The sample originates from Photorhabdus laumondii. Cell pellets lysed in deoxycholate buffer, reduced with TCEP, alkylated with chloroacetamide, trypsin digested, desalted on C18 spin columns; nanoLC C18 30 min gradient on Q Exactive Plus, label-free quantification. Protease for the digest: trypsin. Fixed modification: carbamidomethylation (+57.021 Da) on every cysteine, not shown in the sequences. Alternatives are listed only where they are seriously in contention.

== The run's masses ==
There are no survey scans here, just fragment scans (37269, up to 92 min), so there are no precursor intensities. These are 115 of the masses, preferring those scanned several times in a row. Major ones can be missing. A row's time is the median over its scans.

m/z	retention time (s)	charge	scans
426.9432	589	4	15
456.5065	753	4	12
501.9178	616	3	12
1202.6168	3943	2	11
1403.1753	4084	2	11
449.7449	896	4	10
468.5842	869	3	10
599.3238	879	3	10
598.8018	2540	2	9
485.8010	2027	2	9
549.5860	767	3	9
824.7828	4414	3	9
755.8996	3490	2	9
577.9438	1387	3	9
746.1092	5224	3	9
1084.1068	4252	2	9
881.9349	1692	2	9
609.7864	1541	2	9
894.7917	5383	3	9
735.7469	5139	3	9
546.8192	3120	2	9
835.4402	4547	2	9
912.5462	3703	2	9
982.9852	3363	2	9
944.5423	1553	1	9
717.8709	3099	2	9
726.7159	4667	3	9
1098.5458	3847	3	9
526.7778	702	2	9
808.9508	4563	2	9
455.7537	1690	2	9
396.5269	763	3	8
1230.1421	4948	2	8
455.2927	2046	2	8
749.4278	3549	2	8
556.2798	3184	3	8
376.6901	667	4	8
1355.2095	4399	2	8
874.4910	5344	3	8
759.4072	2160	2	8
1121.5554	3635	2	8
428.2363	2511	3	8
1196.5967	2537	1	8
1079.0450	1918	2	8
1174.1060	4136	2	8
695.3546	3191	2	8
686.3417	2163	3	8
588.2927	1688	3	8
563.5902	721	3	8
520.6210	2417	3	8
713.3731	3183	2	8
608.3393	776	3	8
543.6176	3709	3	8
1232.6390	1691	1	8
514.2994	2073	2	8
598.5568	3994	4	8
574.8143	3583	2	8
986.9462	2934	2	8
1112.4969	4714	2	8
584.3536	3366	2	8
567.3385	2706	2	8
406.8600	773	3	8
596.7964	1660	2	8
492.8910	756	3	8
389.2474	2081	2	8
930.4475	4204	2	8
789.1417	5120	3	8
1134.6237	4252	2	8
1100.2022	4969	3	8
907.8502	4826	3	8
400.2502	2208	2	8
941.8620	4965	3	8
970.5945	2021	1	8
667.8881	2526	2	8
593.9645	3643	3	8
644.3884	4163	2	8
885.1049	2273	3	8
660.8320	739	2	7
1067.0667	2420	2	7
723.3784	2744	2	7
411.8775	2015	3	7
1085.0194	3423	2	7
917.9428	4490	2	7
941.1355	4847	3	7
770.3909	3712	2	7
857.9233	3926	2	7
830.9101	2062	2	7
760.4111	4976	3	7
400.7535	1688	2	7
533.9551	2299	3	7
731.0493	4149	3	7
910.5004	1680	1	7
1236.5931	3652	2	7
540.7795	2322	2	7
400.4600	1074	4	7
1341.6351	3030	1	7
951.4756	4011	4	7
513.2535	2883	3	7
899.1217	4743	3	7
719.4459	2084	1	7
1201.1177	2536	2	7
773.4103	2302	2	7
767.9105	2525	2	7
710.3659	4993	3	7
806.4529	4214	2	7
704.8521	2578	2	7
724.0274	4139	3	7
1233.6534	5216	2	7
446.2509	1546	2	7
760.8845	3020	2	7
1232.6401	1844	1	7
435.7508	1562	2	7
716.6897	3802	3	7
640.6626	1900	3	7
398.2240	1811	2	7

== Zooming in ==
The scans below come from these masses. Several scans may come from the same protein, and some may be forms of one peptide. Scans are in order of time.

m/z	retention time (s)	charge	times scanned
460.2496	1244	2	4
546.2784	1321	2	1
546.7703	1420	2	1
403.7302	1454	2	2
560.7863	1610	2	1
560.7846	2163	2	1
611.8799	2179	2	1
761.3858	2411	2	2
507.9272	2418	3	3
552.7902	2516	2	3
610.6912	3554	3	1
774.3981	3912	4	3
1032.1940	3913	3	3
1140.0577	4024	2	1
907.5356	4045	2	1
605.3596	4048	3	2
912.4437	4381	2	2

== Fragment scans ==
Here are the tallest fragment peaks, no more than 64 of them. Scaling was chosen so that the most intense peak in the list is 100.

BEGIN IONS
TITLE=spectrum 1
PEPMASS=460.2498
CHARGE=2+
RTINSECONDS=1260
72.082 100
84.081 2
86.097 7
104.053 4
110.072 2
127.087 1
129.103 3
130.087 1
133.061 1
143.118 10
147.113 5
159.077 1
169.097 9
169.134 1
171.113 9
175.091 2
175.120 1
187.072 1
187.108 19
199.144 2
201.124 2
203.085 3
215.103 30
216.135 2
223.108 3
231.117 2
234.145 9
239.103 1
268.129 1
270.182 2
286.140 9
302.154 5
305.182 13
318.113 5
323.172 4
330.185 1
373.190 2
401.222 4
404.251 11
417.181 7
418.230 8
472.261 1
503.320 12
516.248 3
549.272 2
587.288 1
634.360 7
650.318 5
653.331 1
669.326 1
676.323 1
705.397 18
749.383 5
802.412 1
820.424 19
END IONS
Assigned peaks:
- immonium V, 72.082
- b(2), 215.103
- y(8), 820.424
- a(2), 187.108
- y(7), 705.397
- y(3), 305.182
- y(5), 503.320
- y(4), 404.251
- y(2), 234.145
- b(3), 286.140
- y(6), 634.360
- b(4), 417.181
- internal DAM, 318.113
- internal AMV, 302.154
- y(1), 147.113
- immonium M, 104.053
- internal AMVV, 401.222
- internal AM, 203.085
- b(5), 516.248
- y(1)-H2O, 129.103
- immonium K-NH3, 84.081
- internal AM-CO, 175.091
- internal VV, 199.144
- y(2)-H2O, 216.135
- internal MV, 231.117
- internal DA, 187.072
- internal MVV, 330.185
- y(1)-NH3, 130.087
- y(8)-H2O, 802.412
- internal AS, 159.077
- b(3)-H2O, 268.129
Candidates:
1. VDAMVVASK (99%)
Likely interfering peptide: VAVTMPSSK, charge 2, m/z 460.25; its peaks: b(2) 171.113, b(3) 270.182, y(4) 418.230, y(5) 549.272, y(6) 650.318, y(7) 749.383

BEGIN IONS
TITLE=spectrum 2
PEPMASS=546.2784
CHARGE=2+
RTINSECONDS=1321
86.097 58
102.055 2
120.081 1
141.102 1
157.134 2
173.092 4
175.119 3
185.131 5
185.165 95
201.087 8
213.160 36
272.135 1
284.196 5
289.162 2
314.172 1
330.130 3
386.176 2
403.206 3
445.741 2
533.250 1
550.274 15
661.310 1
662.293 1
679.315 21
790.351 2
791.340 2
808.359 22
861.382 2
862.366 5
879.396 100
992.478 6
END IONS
Assigned peaks:
- y(7), 879.396
- a(2), 185.165
- immonium L/I, 86.097
- b(2), 213.160
- y(6), 808.359
- y(5), 679.315
- y(4), 550.274
- internal AE, 201.087
- y(8), 992.478
- b(3), 284.196
- internal IA, 185.131
- y(7)-NH3, 862.366
- internal AE-CO, 173.092
- y(1), 175.119
- internal AEE, 330.130
- y(3), 403.206
- y(6)-H2O, 790.351
- y(3)-NH3, 386.176
- y(7)-H2O, 861.382
- y(2), 289.162
- internal IA-CO, 157.134
- immonium E, 102.055
- y(4)-NH3, 533.250
- y(5)-H2O, 661.310
- y(2)-NH3, 272.135
- immonium F, 120.081
- y(5)-NH3, 662.293
- internal IAE, 314.172
Candidates:
1. VIAEEFNNR (99%)

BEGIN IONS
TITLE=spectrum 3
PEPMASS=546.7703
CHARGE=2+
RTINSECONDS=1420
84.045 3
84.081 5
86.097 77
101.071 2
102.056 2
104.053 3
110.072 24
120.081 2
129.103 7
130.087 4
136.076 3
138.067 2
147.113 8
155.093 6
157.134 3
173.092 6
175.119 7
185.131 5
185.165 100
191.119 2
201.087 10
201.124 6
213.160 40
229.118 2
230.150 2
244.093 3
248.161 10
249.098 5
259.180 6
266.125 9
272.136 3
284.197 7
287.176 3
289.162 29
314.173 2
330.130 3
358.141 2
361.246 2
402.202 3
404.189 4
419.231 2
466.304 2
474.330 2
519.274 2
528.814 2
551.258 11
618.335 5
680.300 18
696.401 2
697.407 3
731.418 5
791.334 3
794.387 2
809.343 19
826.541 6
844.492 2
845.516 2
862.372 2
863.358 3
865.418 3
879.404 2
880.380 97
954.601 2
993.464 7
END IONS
Against scan 2, this peptide measures about 0.98 Da heavier. Shared peaks include that scan's b(2), b(3), y(1) and y(2). Moved by the same mass: scan 2's y(3) to 404.189, y(4) to 551.258, y(5) to 680.300, y(6) to 809.343, y(7) to 880.380.
Assigned peaks:
- a(2), 185.165
- y(7), 880.380
- immonium L/I, 86.097
- b(2), 213.160
- y(2), 289.162
- y(6), 809.343
- y(5), 680.300
- y(4), 551.258
- internal AE, 201.087
- y(8), 993.464
- y(1), 175.119
- b(3), 284.197
- internal AE-CO, 173.092
- internal IA, 185.131
- y(3), 404.189
- internal AEE, 330.130
- internal IA-CO, 157.134
- y(6)-H2O, 791.334
- y(2)-NH3, 272.136
- y(7)-NH3, 863.358
- immonium E-H2O, 84.045
- immonium F, 120.081
- immonium E, 102.056
- y(7)-H2O, 862.372
- internal IAE, 314.173
Candidates:
1. VIAEEFN[+0.9840]NR (98%)

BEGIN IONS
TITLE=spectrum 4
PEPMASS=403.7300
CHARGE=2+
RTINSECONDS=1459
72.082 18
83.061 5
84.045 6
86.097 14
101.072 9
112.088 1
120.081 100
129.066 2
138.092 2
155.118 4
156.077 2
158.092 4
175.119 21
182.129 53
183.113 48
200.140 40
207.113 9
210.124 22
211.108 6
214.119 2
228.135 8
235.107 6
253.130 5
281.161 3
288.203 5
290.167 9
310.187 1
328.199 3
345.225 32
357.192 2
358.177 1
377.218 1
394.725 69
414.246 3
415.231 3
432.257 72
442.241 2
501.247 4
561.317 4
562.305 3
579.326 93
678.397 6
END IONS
Assigned peaks:
- immonium F, 120.081
- y(5), 579.326
- y(4), 432.257
- precursor-H2O^2, 394.725
- a(2), 200.140
- y(3), 345.225
- b(2)-H2O, 210.124
- y(1), 175.119
- immonium V, 72.082
- immonium L/I, 86.097
- internal FS-CO, 207.113
- y(5)^2, 290.167
- a(1), 101.072
- b(2), 228.135
- b(2)-NH3, 211.108
- y(6), 678.397
- immonium Q-NH3, 84.045
- internal FS, 235.107
- y(2), 288.203
- y(1)-NH3, 158.092
- y(5)-H2O, 561.317
- b(5)-H2O, 501.247
- y(5)-NH3, 562.305
- y(4)-NH3, 415.231
- y(5)-H2O^2, 281.161
- y(3)-NH3, 328.199
- y(4)-H2O, 414.246
- b(3)-H2O, 357.192
- immonium R-NH3, 112.088
- b(3)-NH3, 358.177
Candidates:
1. QVFSGIR (99%)

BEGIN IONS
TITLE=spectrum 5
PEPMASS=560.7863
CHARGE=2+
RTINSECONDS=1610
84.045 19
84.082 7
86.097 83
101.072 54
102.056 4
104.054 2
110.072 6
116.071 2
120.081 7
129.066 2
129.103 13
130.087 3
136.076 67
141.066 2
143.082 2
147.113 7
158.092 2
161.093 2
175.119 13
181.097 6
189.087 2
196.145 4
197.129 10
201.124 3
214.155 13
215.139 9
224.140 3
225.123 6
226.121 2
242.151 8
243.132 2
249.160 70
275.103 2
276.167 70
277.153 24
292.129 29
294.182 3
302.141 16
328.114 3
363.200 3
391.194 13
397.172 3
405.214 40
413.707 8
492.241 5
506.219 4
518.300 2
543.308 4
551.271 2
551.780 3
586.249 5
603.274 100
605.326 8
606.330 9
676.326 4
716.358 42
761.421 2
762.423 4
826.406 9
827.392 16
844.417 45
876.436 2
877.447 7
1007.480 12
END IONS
Assigned peaks:
- immonium L/I, 86.097
- y(2), 276.167
- b(7), 716.358
- y(3), 405.214
- immonium E-H2O, 84.045
- b(8)-H2O, 827.392
- y(1), 175.119
- y(9), 1007.480
- b(2)-CH4SO, 197.129
- immonium E, 102.056
- precursor-H2O^2, 551.780
- immonium M, 104.054
- y(1)-NH3, 158.092
Candidates:
1. LM[+15.9949]LDLGGETR (55%)
2. KM[+15.9949]AGQLGNER selected as M+1 (5%)

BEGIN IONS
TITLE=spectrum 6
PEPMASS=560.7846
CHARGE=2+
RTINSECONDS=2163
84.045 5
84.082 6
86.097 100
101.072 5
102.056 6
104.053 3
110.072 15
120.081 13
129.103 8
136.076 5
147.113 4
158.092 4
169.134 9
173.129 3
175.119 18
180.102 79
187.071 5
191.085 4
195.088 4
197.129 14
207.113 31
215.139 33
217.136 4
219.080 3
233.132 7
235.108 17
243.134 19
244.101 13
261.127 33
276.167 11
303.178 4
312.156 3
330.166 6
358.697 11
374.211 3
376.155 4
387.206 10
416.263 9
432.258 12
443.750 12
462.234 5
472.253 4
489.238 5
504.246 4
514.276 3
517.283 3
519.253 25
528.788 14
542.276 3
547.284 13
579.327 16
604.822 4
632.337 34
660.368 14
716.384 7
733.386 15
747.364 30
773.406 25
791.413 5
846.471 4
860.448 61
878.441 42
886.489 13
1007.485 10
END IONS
Assigned peaks:
- immonium L/I, 86.097
- y(8), 860.448
- y(6), 632.337
- b(2), 261.127
- y(7), 747.364
- y(5), 519.253
- y(1), 175.119
- precursor-CH4SO^2, 528.788
- b(2)-CH4SO, 197.129
- y(2), 276.167
- y(9), 1007.485
- a(2), 233.132
- immonium E, 102.056
- b(4), 489.238
- immonium E-H2O, 84.045
- internal GE, 187.071
- y(4), 462.234
- internal M[+15.9949]LD, 376.155
- y(9)^2, 504.246
- y(9)-CH4SO^2, 472.253
- y(1)-NH3, 158.092
- b(3), 374.211
- immonium M, 104.053
Candidates:
1. LM[+15.9949]LDLGGETR (90%)

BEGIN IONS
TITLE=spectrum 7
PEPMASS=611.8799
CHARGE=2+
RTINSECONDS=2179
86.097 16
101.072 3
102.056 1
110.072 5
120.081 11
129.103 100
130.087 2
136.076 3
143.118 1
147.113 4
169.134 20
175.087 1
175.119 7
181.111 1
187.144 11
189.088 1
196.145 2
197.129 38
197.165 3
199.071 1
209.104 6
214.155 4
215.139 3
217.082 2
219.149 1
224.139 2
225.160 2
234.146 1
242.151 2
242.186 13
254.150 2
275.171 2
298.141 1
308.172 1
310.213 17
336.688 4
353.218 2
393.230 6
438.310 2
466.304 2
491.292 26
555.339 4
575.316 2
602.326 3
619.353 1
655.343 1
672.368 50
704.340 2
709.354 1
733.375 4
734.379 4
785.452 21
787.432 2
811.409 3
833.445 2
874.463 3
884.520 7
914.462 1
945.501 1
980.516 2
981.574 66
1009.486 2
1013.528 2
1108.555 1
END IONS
Assigned peaks:
- y(9), 981.574
- y(6), 672.368
- internal PV, 197.129
- y(9)^2, 491.292
- y(7), 785.452
- internal PV-CO, 169.134
- internal PVL, 310.213
- immonium L/I, 86.097
- b(2), 242.186
- y(1), 175.119
- y(8), 884.520
- y(7)^2, 393.230
- y(10)^2, 555.339
- y(6)^2, 336.688
- b(2)-NH3, 225.160
- y(5), 575.316
- b(4), 438.310
- immonium E, 102.056
- y(6)-NH3, 655.343
Candidates:
1. LKPVLPSLAER (99%)

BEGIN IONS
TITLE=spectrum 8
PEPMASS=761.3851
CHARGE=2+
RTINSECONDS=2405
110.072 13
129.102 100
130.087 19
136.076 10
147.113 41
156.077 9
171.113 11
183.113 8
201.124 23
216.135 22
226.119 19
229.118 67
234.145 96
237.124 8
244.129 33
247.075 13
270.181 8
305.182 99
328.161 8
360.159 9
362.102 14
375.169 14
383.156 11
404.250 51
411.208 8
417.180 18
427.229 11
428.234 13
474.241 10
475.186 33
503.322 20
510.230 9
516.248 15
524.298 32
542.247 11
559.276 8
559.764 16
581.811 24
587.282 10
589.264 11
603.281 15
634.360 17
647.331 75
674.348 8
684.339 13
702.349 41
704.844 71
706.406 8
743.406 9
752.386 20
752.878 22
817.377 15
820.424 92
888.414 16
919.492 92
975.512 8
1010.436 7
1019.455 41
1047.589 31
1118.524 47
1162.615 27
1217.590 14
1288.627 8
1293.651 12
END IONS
Against scan 1, this peptide measures about 602.27 Da heavier. Shared peaks include scan 1's y(1), y(2), y(3), y(4), y(5), y(6) and y(8). Moved by the same mass: scan 1's b(2) to 817.377 (b(7) here), b(3) to 888.414 (b(8) here), b(4) to 1019.455 (b(9) here), b(5) to 1118.524 (b(10) here).
Assigned peaks:
- y(1)-H2O, 129.102
- y(3), 305.182
- y(2), 234.145
- y(8), 820.424
- y(9), 919.492
- y(12)^2, 647.331
- y(13)^2, 704.844
- b(2), 229.118
- y(4), 404.250
- b(10), 1118.524
- y(1), 147.113
- b(9), 1019.455
- b(6), 702.349
- internal DK, 244.129
- b(4), 475.186
- y(10)^2, 524.298
- y(10), 1047.589
- y(11), 1162.615
- y(11)^2, 581.811
- a(2), 201.124
- precursor-NH3^2, 752.878
- y(2)-H2O, 216.135
- precursor-H2O^2, 752.386
- y(5), 503.322
- y(1)-NH3, 130.087
- internal VDAM, 417.180
- y(6), 634.360
- b(10)^2, 559.764
- b(8), 888.414
- b(5), 603.281
- b(7), 817.377
- b(11), 1217.590
- internal MDK, 375.169
- internal DMD, 362.102
- b(6)-H2O, 684.339
- internal DM, 247.075
- y(12), 1293.651
- internal VA, 171.113
- internal MDKV, 474.241
- b(9)^2, 510.230
- b(3), 360.159
- internal VVA, 270.181
- b(12), 1288.627
- a(6), 674.348
Candidates:
1. IDMDKVDAMVVASK (99%)

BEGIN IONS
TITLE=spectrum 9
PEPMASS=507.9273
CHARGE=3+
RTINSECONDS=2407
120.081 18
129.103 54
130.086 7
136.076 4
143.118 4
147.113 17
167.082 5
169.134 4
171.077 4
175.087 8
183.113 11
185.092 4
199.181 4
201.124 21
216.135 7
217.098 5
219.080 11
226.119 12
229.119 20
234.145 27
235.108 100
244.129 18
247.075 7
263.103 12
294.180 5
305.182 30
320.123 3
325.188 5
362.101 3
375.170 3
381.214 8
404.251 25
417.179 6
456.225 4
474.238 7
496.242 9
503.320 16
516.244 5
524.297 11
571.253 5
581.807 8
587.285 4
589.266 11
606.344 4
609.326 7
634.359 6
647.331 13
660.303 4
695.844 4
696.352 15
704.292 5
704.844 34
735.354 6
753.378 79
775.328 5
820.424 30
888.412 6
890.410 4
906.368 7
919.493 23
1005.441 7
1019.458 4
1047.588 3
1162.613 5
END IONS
The same neutral mass as scan 8, in a different charge state and at about the same time. Recurring here: that scan's y(8), y(9), y(10), y(10)^2, y(11), y(11)^2, y(12)^2 and y(13)^2.
Assigned peaks:
- y(1)-H2O, 129.103
- y(13)^2, 704.844
- y(8), 820.424
- y(3), 305.182
- y(2), 234.145
- y(4), 404.251
- y(9), 919.493
- a(2), 201.124
- b(2), 229.119
- internal DK, 244.129
- y(1), 147.113
- y(5), 503.320
- y(12)^2, 647.331
- y(10)^2, 524.297
- internal DM-CO, 219.080
- y(11)^2, 581.807
- y(1)-NH3, 130.086
- internal DM, 247.075
- internal MDKV, 474.238
- y(2)-H2O, 216.135
- y(6), 634.359
- b(8), 888.412
- internal VDAM, 417.179
- y(11), 1162.613
- y(13)-H2O^2, 695.844
- b(9), 1019.458
- internal MDK, 375.170
- internal DMD, 362.101
- y(10), 1047.588
Candidates:
1. IDMDKVDAMVVASK (99%)
Likely interfering peptide: DFGSIDSFK, charge 2, m/z 508.24; its peaks: b(2) 263.103, y(2) 294.180, b(3) 320.123, y(3) 381.214, y(4) 496.242, y(5) 609.326, y(6) 696.352, y(7) 753.378

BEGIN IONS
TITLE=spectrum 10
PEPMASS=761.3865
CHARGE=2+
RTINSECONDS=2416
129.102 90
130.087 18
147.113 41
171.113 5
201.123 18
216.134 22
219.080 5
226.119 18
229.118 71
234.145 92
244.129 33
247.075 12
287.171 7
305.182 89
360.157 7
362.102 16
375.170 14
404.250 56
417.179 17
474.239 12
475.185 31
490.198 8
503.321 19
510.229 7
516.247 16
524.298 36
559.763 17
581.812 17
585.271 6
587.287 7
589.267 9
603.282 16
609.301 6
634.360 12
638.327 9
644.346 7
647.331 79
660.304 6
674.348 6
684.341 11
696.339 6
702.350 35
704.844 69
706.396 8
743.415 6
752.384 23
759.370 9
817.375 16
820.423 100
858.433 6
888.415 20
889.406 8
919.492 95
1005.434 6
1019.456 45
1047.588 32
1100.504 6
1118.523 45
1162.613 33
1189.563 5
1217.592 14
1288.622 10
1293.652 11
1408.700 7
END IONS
The same neutral mass as scan 9, in a different charge state and at about the same time. The peaks in common include scan 9's y(8), y(9), y(10), y(10)^2, y(11), y(11)^2, y(12)^2 and y(13)^2.
Assigned peaks:
- y(8), 820.423
- y(9), 919.492
- y(2), 234.145
- y(1)-H2O, 129.102
- y(3), 305.182
- y(12)^2, 647.331
- b(2), 229.118
- y(13)^2, 704.844
- y(4), 404.250
- b(10), 1118.523
- b(9), 1019.456
- y(1), 147.113
- y(10)^2, 524.298
- b(6), 702.350
- y(11), 1162.613
- internal DK, 244.129
- y(10), 1047.588
- b(4), 475.185
- precursor-H2O^2, 752.384
- y(2)-H2O, 216.134
- b(8), 888.415
- y(5), 503.321
- y(1)-NH3, 130.087
- a(2), 201.123
- y(11)^2, 581.812
- internal VDAM, 417.179
- b(10)^2, 559.763
- b(5), 603.282
- internal DMD, 362.102
- b(7), 817.375
- b(11), 1217.592
- internal MDK, 375.170
- y(6), 634.360
- internal MDKV, 474.239
- internal DM, 247.075
- b(6)-H2O, 684.341
- y(12), 1293.652
- b(12), 1288.622
- y(12)-H2O^2, 638.327
- b(8)+i, 889.406
- internal DMDK, 490.198
- b(9)^2, 510.229
- y(3)-H2O, 287.171
- b(3), 360.157
- a(6), 674.348
- b(5)-H2O, 585.271
- b(10)-H2O, 1100.504
- b(11)^2, 609.301
- internal VA, 171.113
- internal DM-CO, 219.080
Candidates:
1. IDMDKVDAMVVASK (99%)

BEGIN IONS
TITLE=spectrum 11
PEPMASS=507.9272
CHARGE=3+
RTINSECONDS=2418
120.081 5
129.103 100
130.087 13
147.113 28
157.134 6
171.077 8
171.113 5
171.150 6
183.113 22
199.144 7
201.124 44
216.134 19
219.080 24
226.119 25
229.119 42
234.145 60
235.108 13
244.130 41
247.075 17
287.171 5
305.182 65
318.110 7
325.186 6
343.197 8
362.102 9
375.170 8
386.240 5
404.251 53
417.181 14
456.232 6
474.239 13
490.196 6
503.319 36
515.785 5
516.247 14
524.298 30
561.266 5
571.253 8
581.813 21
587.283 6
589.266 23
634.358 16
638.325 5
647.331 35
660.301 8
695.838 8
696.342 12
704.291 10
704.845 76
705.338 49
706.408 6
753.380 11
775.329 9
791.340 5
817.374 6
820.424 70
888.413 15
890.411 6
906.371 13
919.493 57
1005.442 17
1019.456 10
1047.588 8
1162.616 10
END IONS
Same precursor as scan 9 and at about the same time. Shared peaks include that scan's y(8), y(9), y(10), y(10)^2, y(11), y(11)^2, y(12)^2 and y(13)^2.
Assigned peaks:
- y(1)-H2O, 129.103
- y(13)^2, 704.845
- y(8), 820.424
- y(3), 305.182
- y(2), 234.145
- y(9), 919.493
- y(4), 404.251
- y(13)^2+i, 705.338
- a(2), 201.124
- b(2), 229.119
- internal DK, 244.130
- y(5), 503.319
- y(12)^2, 647.331
- y(10)^2, 524.298
- y(1), 147.113
- internal DM-CO, 219.080
- y(11)^2, 581.813
- y(2)-H2O, 216.134
- internal DM, 247.075
- y(6), 634.358
- b(8), 888.413
- internal VDAM, 417.181
- y(1)-NH3, 130.087
- internal MDKV, 474.239
- y(13)-H2O^2+i, 696.342
- b(9), 1019.456
- y(11), 1162.616
- internal DMD, 362.102
- y(10), 1047.588
- internal MDK, 375.170
- internal DKV, 343.197
- y(13)-H2O^2, 695.838
- internal VV, 199.144
- internal DAM, 318.110
- internal DMDK, 490.196
- internal VV-CO, 171.150
- b(7), 817.374
- y(12)-H2O^2, 638.325
- internal VA, 171.113
- y(3)-H2O, 287.171
- y(10)-NH3^2, 515.785
- y(4)-H2O, 386.240
Candidates:
1. IDMDKVDAMVVASK (99%)

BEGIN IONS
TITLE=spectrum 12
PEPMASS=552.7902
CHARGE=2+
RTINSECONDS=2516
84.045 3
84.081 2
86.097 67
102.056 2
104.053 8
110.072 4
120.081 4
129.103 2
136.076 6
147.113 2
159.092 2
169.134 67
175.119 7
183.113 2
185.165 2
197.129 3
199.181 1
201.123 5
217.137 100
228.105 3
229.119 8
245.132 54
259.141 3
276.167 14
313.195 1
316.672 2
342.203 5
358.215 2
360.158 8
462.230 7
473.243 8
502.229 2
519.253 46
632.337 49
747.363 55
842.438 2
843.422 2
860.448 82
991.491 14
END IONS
Compared with scan 6, the neutral mass is about 15.99 Da lighter. Shared peaks include scan 6's y(1), y(2), y(4), y(5), y(6), y(7) and y(8). Shifted by that mass: that scan's b(2) to 245.132, b(3) to 358.215, b(4) to 473.243, y(9) to 991.491.
Assigned peaks:
- a(2), 217.137
- y(8), 860.448
- immonium L/I, 86.097
- y(7), 747.363
- b(2), 245.132
- y(6), 632.337
- y(5), 519.253
- y(2), 276.167
- y(9), 991.491
- immonium M, 104.053
- b(4), 473.243
- internal LD, 229.119
- internal MLD, 360.158
- y(1), 175.119
- y(4), 462.230
- internal LDL, 342.203
- internal LD-CO, 201.123
- y(2)-NH3, 259.141
- immonium E-H2O, 84.045
- y(5)-NH3, 502.229
- immonium E, 102.056
- y(6)^2, 316.672
- y(8)-NH3, 843.422
- b(3), 358.215
- y(8)-H2O, 842.438
Candidates:
1. LMLDLGGETR (99%)

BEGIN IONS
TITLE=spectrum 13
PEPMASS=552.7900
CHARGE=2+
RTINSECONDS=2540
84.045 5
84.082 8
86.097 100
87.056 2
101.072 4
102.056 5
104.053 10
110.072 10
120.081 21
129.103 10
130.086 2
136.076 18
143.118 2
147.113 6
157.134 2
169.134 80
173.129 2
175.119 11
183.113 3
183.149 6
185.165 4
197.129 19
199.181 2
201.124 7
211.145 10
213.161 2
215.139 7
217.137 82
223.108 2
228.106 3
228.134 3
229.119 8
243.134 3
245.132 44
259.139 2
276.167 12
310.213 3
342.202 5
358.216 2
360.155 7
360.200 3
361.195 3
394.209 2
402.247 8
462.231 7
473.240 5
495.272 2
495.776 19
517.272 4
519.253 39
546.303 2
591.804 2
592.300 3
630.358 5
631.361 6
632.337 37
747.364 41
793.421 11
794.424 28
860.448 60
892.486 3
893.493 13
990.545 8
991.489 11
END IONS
Same precursor as scan 12 and at about the same time. The peaks in common include scan 12's y(1), y(2), y(4), y(5), y(6), y(7), y(8) and y(9).
Assigned peaks:
- immonium L/I, 86.097
- a(2), 217.137
- y(8), 860.448
- b(2), 245.132
- y(7), 747.364
- y(5), 519.253
- y(6), 632.337
- y(2), 276.167
- y(9), 991.489
- y(1), 175.119
- immonium M, 104.053
- internal LD, 229.119
- internal MLD, 360.155
- internal LD-CO, 201.124
- y(4), 462.231
- immonium E-H2O, 84.045
- b(4), 473.240
- internal LDL, 342.202
- immonium E, 102.056
- internal LGG, 228.134
- b(3), 358.216
- y(2)-NH3, 259.139
Candidates:
1. LMLDLGGETR (99%)
Likely interfering peptide: IPVYLDGGIR, charge 2, m/z 551.82; its peaks: b(2) 211.145, b(3) 310.213, y(4) 402.247, y(5) 517.272, y(6) 630.358, y(7) 793.421, y(8) 892.486

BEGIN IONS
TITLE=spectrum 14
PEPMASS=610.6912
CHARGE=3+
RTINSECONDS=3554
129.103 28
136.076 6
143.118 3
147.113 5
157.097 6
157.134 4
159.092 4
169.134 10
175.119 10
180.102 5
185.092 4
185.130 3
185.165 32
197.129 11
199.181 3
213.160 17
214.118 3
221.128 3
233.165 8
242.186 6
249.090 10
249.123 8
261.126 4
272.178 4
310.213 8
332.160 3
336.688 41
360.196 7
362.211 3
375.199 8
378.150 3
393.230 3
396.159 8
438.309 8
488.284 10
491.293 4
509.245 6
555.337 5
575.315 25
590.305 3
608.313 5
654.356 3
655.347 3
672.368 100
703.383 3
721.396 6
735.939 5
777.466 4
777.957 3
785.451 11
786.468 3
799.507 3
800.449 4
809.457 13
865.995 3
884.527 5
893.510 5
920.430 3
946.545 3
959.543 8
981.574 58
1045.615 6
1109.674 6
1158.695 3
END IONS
Compared with scan 7, this peptide measures about 607.31 Da heavier. Shared peaks include scan 7's y(6), y(6)^2, y(7), y(7)^2, y(8), y(9), y(9)^2 and y(10)^2. Shifted by that mass: that scan's b(4) to 1045.615 (b(9) here).
Assigned peaks:
- y(6), 672.368
- y(9), 981.574
- y(6)^2, 336.688
- a(2), 185.165
- y(5), 575.315
- b(2), 213.160
- y(14)^2, 809.457
- y(7), 785.451
- internal PV, 197.129
- internal M[+15.9949]T, 249.090
- y(4), 488.284
- y(1), 175.119
- internal PV-CO, 169.134
- y(3), 375.199
- internal M[+15.9949]TF, 396.159
- internal LKPV, 438.309
- internal PVL, 310.213
- internal TF, 249.123
- b(3), 360.196
- internal LK, 242.186
- y(10), 1109.674
- internal LM[+15.9949]TF, 509.245
- internal PS-CO, 157.097
- b(9), 1045.615
- b(6), 721.396
- y(13)^2, 735.939
- b(5), 608.313
- y(8), 884.527
- y(10)^2, 555.337
- y(14)-CH4SO^2, 777.466
- y(14)-H2O^2, 800.449
- internal LA-CO, 157.134
- internal PS, 185.092
- y(9)^2, 491.293
- internal LM[+15.9949], 261.126
- internal TF-CO, 221.128
- b(5)-H2O, 590.305
- internal TFL, 362.211
- y(14)-CH4SO^2+i, 777.957
- y(6)-H2O, 654.356
- b(8), 946.545
- internal LA, 185.130
- y(15)^2, 865.995
- y(6)-NH3, 655.347
- b(6)-H2O, 703.383
- y(7)^2, 393.230
- b(10), 1158.695
- internal M[+15.9949]TF-H2O, 378.150
Candidates:
1. VLM[+15.9949]TFLKPVLPSLAER (99%)

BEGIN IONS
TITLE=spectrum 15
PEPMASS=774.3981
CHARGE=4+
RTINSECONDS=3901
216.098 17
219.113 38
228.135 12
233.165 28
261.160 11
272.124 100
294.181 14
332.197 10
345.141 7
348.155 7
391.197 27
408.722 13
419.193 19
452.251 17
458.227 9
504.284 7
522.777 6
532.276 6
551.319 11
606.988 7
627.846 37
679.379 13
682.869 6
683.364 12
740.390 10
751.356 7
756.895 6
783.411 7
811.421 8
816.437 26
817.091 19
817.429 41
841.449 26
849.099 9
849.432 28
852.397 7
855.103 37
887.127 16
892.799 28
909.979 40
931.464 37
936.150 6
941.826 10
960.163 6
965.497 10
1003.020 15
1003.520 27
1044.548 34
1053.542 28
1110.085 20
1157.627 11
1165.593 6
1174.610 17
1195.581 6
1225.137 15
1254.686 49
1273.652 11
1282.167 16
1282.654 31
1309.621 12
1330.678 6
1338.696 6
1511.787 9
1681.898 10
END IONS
Assigned peaks:
- b(3), 272.124
- y(11), 1254.686
- y(21)^3+i, 817.429
- y(16)^2, 909.979
- internal AF, 219.113
- y(11)^2, 627.846
- y(8), 931.464
- y(22)^3, 855.103
- y(9), 1044.548
- y(23)^3, 892.799
- internal FL-CO, 233.165
- y(18)^2, 1053.542
- a(4), 391.197
- y(17)^2+i, 1003.520
- y(7), 816.437
- y(15)^2, 841.449
- y(19)^2, 1110.085
- y(21)^3, 817.091
- b(4), 419.193
- y(4), 452.251
- internal NT, 216.098
- y(20)^2, 1174.610
- y(21)^2, 1225.137
- y(17)^2, 1003.020
- y(2), 294.181
- y(6), 679.379
- y(7)^2, 408.722
- internal LN, 228.135
- y(12)-NH3^2, 683.364
- y(5), 551.319
- internal FL, 261.160
- y(10), 1157.627
- internal AFL, 332.197
- y(15), 1681.898
- y(25)^3, 965.497
- y(19)^3, 740.390
- y(24)^3, 941.826
- internal LNTE, 458.227
- y(13), 1511.787
- y(20)^3, 783.411
- internal EAF, 348.155
- y(16)^3, 606.988
- internal NTE, 345.141
- a(5), 504.284
- y(23)^2, 1338.696
- y(12)-H2O^2, 682.869
- y(9)^2, 522.777
- y(20)-H2O^2, 1165.593
- b(5), 532.276
Candidates:
1. AEAFLNTELTWHGIEQPLLDHQVSAFK (99%)

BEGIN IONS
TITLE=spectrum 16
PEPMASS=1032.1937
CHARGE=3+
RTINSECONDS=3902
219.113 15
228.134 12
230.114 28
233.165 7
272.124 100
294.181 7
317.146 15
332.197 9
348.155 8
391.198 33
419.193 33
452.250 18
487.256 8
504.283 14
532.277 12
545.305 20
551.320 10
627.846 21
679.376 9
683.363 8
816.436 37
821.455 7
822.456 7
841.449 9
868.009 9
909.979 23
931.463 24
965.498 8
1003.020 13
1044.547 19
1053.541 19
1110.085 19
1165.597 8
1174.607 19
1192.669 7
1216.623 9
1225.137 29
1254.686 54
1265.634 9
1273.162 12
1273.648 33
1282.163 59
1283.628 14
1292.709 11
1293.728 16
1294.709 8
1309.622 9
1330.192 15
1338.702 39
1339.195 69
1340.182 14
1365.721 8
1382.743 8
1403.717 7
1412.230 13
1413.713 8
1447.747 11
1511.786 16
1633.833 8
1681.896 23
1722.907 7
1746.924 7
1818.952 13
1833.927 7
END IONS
Same neutral mass as scan 15, at another charge and at about the same time. Shared peaks include that scan's y(16)^2, y(17)^2, y(18)^2, y(19)^2, y(20)^2, y(21)^2, y(23)^2 and y(25)^3.
Assigned peaks:
- b(3), 272.124
- y(23)^2+i, 1339.195
- y(22)^2, 1282.163
- y(11), 1254.686
- y(23)^2, 1338.702
- y(7), 816.436
- b(4), 419.193
- a(4), 391.198
- y(22)-NH3^2, 1273.648
- y(21)^2, 1225.137
- y(8), 931.463
- y(16)^2, 909.979
- y(15), 1681.896
- y(11)^2, 627.846
- y(9), 1044.547
- y(20)^2, 1174.607
- y(18)^2, 1053.541
- y(19)^2, 1110.085
- y(4), 452.250
- y(13), 1511.786
- internal AF, 219.113
- y(23)-NH3^2, 1330.192
- a(5), 504.283
- y(16), 1818.952
- y(17)^2, 1003.020
- y(24)^2, 1412.230
- internal LN, 228.134
- b(5), 532.277
- y(25)^2, 1447.747
- y(5), 551.320
- y(21)-NH3^2, 1216.623
- y(6), 679.376
- internal AFL, 332.197
- y(15)^2, 841.449
- y(20)-H2O^2, 1165.597
- y(25)^3, 965.498
- y(12)-NH3^2, 683.363
- internal EAF, 348.155
- y(12), 1382.743
- y(2), 294.181
- y(24)-NH3^2, 1403.717
Candidates:
1. AEAFLNTELTWHGIEQPLLDHQVSAFK (99%)

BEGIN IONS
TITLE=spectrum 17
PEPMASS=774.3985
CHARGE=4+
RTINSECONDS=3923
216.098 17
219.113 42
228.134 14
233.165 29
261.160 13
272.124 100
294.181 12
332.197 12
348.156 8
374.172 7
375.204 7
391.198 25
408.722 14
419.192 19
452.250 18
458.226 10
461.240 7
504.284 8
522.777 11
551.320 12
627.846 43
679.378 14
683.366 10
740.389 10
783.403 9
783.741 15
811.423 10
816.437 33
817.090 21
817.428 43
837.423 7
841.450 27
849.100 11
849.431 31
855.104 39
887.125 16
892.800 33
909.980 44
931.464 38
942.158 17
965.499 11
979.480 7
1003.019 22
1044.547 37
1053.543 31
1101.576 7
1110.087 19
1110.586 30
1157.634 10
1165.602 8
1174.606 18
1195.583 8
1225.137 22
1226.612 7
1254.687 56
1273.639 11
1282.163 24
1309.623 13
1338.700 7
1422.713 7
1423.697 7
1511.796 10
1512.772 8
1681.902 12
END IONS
Same precursor as scan 15 and at about the same time. Recurring here: scan 15's y(20)^2, y(20)^3, y(21)^2, y(21)^3, y(22)^3, y(23)^2, y(23)^3 and y(25)^3.
Assigned peaks:
- b(3), 272.124
- y(11), 1254.687
- y(16)^2, 909.980
- y(11)^2, 627.846
- y(21)^3+i, 817.428
- internal AF, 219.113
- y(22)^3, 855.104
- y(8), 931.464
- y(9), 1044.547
- y(7), 816.437
- y(23)^3, 892.800
- y(18)^2, 1053.543
- y(19)^2+i, 1110.586
- internal FL-CO, 233.165
- y(15)^2, 841.450
- a(4), 391.198
- y(22)^2, 1282.163
- y(17)^2, 1003.019
- y(21)^2, 1225.137
- y(21)^3, 817.090
- b(4), 419.192
- y(19)^2, 1110.087
- y(4), 452.250
- y(20)^2, 1174.606
- internal NT, 216.098
- y(20)^3+i, 783.741
- internal LN, 228.134
- y(7)^2, 408.722
- y(6), 679.378
- internal FL, 261.160
- y(2), 294.181
- y(5), 551.320
- internal AFL, 332.197
- y(15), 1681.902
- y(25)^3, 965.499
- y(22)-NH3^2, 1273.639
- y(9)^2, 522.777
- y(10), 1157.634
- y(12)-NH3^2, 683.366
- internal LNTE, 458.226
- y(19)^3, 740.389
- y(13), 1511.796
- y(20)^3, 783.403
- y(20)-H2O^2, 1165.602
- internal EAF, 348.156
- y(23)^2, 1338.700
- internal EAFL, 461.240
- y(19)-NH3^2, 1101.576
- internal FLN, 375.204
Candidates:
1. AEAFLNTELTWHGIEQPLLDHQVSAFK (99%)

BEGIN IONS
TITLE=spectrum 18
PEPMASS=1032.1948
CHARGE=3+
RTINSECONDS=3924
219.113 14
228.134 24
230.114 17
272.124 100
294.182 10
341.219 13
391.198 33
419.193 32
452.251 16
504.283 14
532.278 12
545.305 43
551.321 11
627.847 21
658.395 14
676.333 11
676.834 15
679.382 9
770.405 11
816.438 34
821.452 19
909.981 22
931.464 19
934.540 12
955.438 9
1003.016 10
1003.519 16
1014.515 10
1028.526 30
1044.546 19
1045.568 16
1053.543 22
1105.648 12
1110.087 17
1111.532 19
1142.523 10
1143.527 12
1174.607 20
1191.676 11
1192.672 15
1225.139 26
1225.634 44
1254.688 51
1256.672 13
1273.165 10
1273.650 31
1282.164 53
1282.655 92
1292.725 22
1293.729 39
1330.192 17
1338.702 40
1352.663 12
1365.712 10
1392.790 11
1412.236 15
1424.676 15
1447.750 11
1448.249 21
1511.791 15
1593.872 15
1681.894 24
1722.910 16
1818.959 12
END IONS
The same neutral mass as scan 15, at another charge and at about the same time. The peaks in common include scan 15's y(15), y(16)^2, y(17)^2, y(18)^2, y(19)^2, y(20)^2, y(21)^2 and y(23)^2.
Assigned peaks:
- b(3), 272.124
- y(22)^2+i, 1282.655
- y(22)^2, 1282.164
- y(11), 1254.688
- y(21)^2+i, 1225.634
- y(23)^2, 1338.702
- y(7), 816.438
- a(4), 391.198
- b(4), 419.193
- y(22)-NH3^2, 1273.650
- y(21)^2, 1225.139
- y(15), 1681.894
- y(18)^2, 1053.543
- y(16)^2, 909.981
- y(25)^2+i, 1448.249
- y(11)^2, 627.847
- y(20)^2, 1174.607
- y(8), 931.464
- y(9), 1044.546
- y(19)^2, 1110.087
- y(23)-NH3^2, 1330.192
- y(4), 452.251
- y(17)^2+i, 1003.519
- y(24)^2, 1412.236
- y(13), 1511.791
- a(5), 504.283
- internal AF, 219.113
- b(5), 532.278
- y(16), 1818.959
- y(25)^2, 1447.750
- y(5), 551.321
- y(2), 294.182
- y(17)^2, 1003.016
- y(6), 679.382
Candidates:
1. AEAFLNTELTWHGIEQPLLDHQVSAFK (99%)
Likely interfering peptide: NIIESNVTSGLIYLPSSVR, charge 2, m/z 1031.56; its peaks: b(2) 228.134, b(3) 341.219, y(5) 545.305, y(6) 658.395, b(7) 770.405, y(7) 821.452, y(8) 934.540, y(11) 1191.676, y(12) 1292.725

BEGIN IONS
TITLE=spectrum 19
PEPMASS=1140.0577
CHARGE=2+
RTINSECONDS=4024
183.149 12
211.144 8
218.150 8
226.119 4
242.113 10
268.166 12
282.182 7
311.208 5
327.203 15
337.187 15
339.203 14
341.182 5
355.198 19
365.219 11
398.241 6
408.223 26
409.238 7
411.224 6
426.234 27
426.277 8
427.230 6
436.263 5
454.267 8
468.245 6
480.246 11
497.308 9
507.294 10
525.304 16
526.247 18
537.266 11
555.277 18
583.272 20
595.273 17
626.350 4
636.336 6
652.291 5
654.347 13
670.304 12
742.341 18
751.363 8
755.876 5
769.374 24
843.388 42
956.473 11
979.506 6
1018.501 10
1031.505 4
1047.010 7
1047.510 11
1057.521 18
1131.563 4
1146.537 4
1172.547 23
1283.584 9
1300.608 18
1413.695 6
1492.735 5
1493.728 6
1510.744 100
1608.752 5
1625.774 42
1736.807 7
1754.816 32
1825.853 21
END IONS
Assigned peaks:
- y(13), 1510.744
- y(7), 843.388
- y(14), 1625.774
- y(15), 1754.816
- b(8), 769.374
- y(10), 1172.547
- y(16), 1825.853
- internal SGPL, 355.198
- y(9), 1057.521
- y(11), 1300.608
- internal PLAED, 526.247
- internal PIQDT, 555.277
- y(6), 742.341
- y(5), 595.273
- b(6), 525.304
- internal PIQ, 339.203
- b(7), 654.347
- internal GPL, 268.166
- internal PL-CO, 183.149
- y(3), 365.219
- y(8), 956.473
- y(4), 480.246
- y(19)^2+i, 1047.510
- internal SGP, 242.113
- y(18)^2, 1018.501
- b(6)-H2O, 507.294
- y(11)-NH3, 1283.584
- a(6), 497.308
- internal PL, 211.144
- b(8)-H2O, 751.363
- b(5), 454.267
- y(2), 218.150
- a(5), 426.277
- y(15)-H2O, 1736.807
- y(19)^2, 1047.010
- internal PLA, 282.182
- b(7)-H2O, 636.336
- y(12), 1413.695
- internal PLAE, 411.224
- y(13)-NH3, 1493.728
- b(10), 979.506
- y(13)-H2O, 1492.735
- y(14)-NH3, 1608.752
- b(4), 341.182
- y(13)^2, 755.876
- b(3)-H2O, 226.119
- a(7), 626.350
Candidates:
1. VSGPLAEDPIQDTITFDDFAK (99%)

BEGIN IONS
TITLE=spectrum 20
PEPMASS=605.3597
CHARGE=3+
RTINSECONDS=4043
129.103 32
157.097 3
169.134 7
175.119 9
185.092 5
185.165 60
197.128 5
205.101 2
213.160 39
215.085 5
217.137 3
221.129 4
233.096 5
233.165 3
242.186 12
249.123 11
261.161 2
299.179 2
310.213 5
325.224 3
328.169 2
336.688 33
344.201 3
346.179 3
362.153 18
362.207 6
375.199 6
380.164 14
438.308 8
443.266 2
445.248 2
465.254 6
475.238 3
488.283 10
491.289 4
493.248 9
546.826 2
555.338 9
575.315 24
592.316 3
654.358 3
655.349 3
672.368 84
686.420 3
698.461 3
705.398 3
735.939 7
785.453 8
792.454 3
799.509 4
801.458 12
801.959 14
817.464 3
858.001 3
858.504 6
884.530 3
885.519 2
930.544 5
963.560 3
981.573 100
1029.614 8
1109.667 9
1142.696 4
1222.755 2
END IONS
Compared with scan 14, this peptide measures about 15.99 Da lighter. Recurring here: that scan's y(6), y(6)^2, y(7), y(9), y(9)^2, y(10), y(10)^2 and y(13)^2. Moved by the same mass: that scan's b(3) to 344.201, b(5) to 592.316, b(6) to 705.398, b(8) to 930.544, b(9) to 1029.614.
Assigned peaks:
- y(9), 981.573
- y(6), 672.368
- a(2), 185.165
- b(2), 213.160
- y(6)^2, 336.688
- y(5), 575.315
- internal MTF-H2O, 362.153
- internal MTF, 380.164
- y(14)^2+i, 801.959
- internal LK, 242.186
- y(14)^2, 801.458
- internal TF, 249.123
- y(4), 488.283
- internal LMTF, 493.248
- y(1), 175.119
- y(10), 1109.667
- y(10)^2, 555.338
- y(7), 785.453
- b(9), 1029.614
- internal LKPV, 438.308
- internal PV-CO, 169.134
- y(13)^2, 735.939
- y(3), 375.199
- internal TFL, 362.207
- b(8), 930.544
- internal PV, 197.128
- internal MT, 233.096
- internal PVL, 310.213
- internal MT-H2O, 215.085
- internal PS, 185.092
- y(9)^2, 491.289
- internal TF-CO, 221.129
- b(10), 1142.696
- b(3), 344.201
- internal FL-CO, 233.165
- y(6)-H2O, 654.358
- y(9)-H2O, 963.560
- y(14)-H2O^2, 792.454
- b(6), 705.398
- b(5), 592.316
- y(15)^2, 858.001
- internal PS-CO, 157.097
- internal KPV, 325.224
- internal LMT, 346.179
- b(4), 445.248
- internal MT-CO, 205.101
- y(11), 1222.755
- internal FL, 261.161
- y(10)-NH3^2, 546.826
- internal LMT-H2O, 328.169
Candidates:
1. VLMTFLKPVLPSLAER (99%)

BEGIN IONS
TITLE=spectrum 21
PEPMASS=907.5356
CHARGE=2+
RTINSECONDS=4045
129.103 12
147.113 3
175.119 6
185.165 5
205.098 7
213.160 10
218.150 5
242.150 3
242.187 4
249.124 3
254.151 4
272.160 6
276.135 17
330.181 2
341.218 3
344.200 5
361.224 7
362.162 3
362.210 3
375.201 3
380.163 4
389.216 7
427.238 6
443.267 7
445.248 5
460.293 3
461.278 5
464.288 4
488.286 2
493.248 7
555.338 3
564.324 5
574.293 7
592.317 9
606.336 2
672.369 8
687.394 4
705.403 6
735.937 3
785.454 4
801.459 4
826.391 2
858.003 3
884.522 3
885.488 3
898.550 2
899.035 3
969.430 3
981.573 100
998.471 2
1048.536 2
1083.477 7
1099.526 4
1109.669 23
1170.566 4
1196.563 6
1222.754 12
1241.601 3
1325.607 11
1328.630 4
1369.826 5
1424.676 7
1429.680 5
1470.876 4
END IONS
The same neutral mass as scan 20, in a different charge state and at about the same time. Recurring here: that scan's y(7), y(9), y(10), y(10)^2, y(11), y(13)^2, y(14)^2 and y(15)^2.
Assigned peaks:
- y(9), 981.573
- y(10), 1109.669
- y(11), 1222.754
- b(2), 213.160
- b(5), 592.317
- y(6), 672.369
- b(4)-H2O, 427.238
- y(1), 175.119
- b(6), 705.403
- a(2), 185.165
- b(4), 445.248
- y(12), 1369.826
- b(3), 344.200
- a(5), 564.324
- y(14)^2, 801.459
- y(13), 1470.876
- b(6)-H2O, 687.394
- internal LK, 242.187
- internal MTF, 380.163
- y(7), 785.454
- y(3), 375.201
- y(10)^2, 555.338
- internal TF, 249.124
- y(13)^2, 735.937
- internal TFL, 362.210
- y(15)^2, 858.003
- y(8), 884.522
- y(4), 488.286
Candidates:
1. VLMTFLKPVLPSLAER (99%)
Likely interfering peptide: GITITSAATTAFWSGMAK, charge 2, m/z 907.46; its peaks: y(1) 147.113, y(2) 218.150, b(3) 272.160, y(5) 493.248, y(7) 826.391, y(9) 998.471, y(10) 1099.526, y(11) 1170.566, y(12) 1241.601, y(13) 1328.630, y(14) 1429.680

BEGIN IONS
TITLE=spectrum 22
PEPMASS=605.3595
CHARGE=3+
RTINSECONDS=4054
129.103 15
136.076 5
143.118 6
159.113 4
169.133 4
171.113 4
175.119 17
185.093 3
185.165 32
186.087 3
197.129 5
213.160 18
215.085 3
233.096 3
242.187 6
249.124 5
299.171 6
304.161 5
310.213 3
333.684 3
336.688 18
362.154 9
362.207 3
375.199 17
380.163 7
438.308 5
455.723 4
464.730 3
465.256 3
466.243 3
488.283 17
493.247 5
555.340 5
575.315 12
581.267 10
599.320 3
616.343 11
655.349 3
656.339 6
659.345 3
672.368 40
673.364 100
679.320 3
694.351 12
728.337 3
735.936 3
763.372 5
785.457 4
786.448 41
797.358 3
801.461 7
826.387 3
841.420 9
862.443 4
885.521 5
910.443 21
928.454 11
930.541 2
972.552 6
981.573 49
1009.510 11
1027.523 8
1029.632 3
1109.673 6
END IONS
The same neutral mass as scan 21, at another charge and at about the same time. Recurring here: that scan's y(4), y(6), y(7), y(9), y(10), y(10)^2, y(13)^2 and y(14)^2.
Assigned peaks:
- y(9), 981.573
- y(6), 672.368
- a(2), 185.165
- b(2), 213.160
- y(6)^2, 336.688
- y(4), 488.283
- y(1), 175.119
- y(3), 375.199
- y(5), 575.315
- internal MTF-H2O, 362.154
- y(14)^2, 801.461
- internal MTF, 380.163
- y(10), 1109.673
- y(10)^2, 555.340
- internal LMTF, 493.247
- internal LKPV, 438.308
- y(2), 304.161
- y(7), 785.457
- y(13)^2, 735.936
- internal PVL, 310.213
- y(6)-NH3, 655.349
- internal TFL, 362.207
- b(8), 930.541
Candidates:
1. VLMTFLKPVLPSLAER (99%)

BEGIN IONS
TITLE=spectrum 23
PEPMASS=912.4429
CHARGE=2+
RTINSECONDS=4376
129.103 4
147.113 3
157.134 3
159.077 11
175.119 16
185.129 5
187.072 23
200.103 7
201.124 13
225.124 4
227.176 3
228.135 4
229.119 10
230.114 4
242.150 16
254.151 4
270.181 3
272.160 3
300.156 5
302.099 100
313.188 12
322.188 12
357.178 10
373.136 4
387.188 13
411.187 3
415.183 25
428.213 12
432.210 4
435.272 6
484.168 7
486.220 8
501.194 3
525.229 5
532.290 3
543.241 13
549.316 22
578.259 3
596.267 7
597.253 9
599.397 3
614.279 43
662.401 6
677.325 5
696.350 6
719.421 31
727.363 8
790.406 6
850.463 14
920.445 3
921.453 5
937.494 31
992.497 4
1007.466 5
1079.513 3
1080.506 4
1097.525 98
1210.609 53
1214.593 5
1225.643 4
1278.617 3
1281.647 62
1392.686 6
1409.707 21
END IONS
Assigned peaks:
- b(3), 302.099
- y(9), 1097.525
- y(11), 1281.647
- y(10), 1210.609
- b(6), 614.279
- y(8), 937.494
- y(6), 719.421
- b(4), 415.183
- b(2), 187.072
- y(4), 549.316
- y(12), 1409.707
- y(1), 175.119
- internal LQ, 242.150
- y(7), 850.463
- internal DL-CO, 201.124
- b(5), 543.241
- a(4), 387.188
- y(2), 322.188
- internal LQA, 313.188
- internal ADLQ, 428.213
- a(2), 159.077
- internal DL, 229.119
- internal DLQ, 357.178
- b(6)-NH3, 597.253
- b(7), 727.363
- internal QA, 200.103
- b(6)-H2O, 596.267
- y(12)-H2O^2, 696.350
- y(12)-NH3, 1392.686
- y(3), 435.272
- y(5), 662.401
- b(5)-H2O, 525.229
- internal ADL, 300.156
- internal AI, 185.129
- y(9)-NH3, 1080.506
- internal IN, 228.135
- internal AI-CO, 157.134
- y(9)-H2O, 1079.513
- y(4)-NH3, 532.290
Candidates:
1. DADLQAICSMGINLFR (99%)

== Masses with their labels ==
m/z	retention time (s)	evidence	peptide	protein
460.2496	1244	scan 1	VDAMVVASK	metG
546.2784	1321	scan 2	VIAEEFNNR	metG
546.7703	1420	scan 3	VIAEEFN[+0.9840]NR	metG
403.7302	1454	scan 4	QVFSGIR	metG
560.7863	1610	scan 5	LM[+15.9949]LDLGGETR (uncertain)	metG, if the peptide is right
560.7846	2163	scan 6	LM[+15.9949]LDLGGETR	metG
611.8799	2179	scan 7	LKPVLPSLAER	metG
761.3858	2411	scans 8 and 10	IDMDKVDAMVVASK	metG
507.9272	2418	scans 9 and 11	IDMDKVDAMVVASK	metG
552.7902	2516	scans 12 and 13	LMLDLGGETR	metG
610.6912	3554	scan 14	VLM[+15.9949]TFLKPVLPSLAER	metG
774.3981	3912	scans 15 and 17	AEAFLNTELTWHGIEQPLLDHQVSAFK	metG
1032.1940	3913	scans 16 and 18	AEAFLNTELTWHGIEQPLLDHQVSAFK	metG
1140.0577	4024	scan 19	VSGPLAEDPIQDTITFDDFAK	metG
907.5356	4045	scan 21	VLMTFLKPVLPSLAER	metG
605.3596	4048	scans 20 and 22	VLMTFLKPVLPSLAER	metG
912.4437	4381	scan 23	DADLQAICSMGINLFR	metG

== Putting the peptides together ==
- Scans 1, 2, 3, 4, 6, 7, 8, 9, 10, 11, 12, 13, 14, 15, 16, 17, 18, 19, 20, 21, 22 and 23: 10 peptides of Methionine--tRNA ligase (metG, Q7N6J6). These scans cover residues 427-435, 470-528, 534-547, 556-576 and 599-615 of its 675 residues. Scan 5 may belong here too.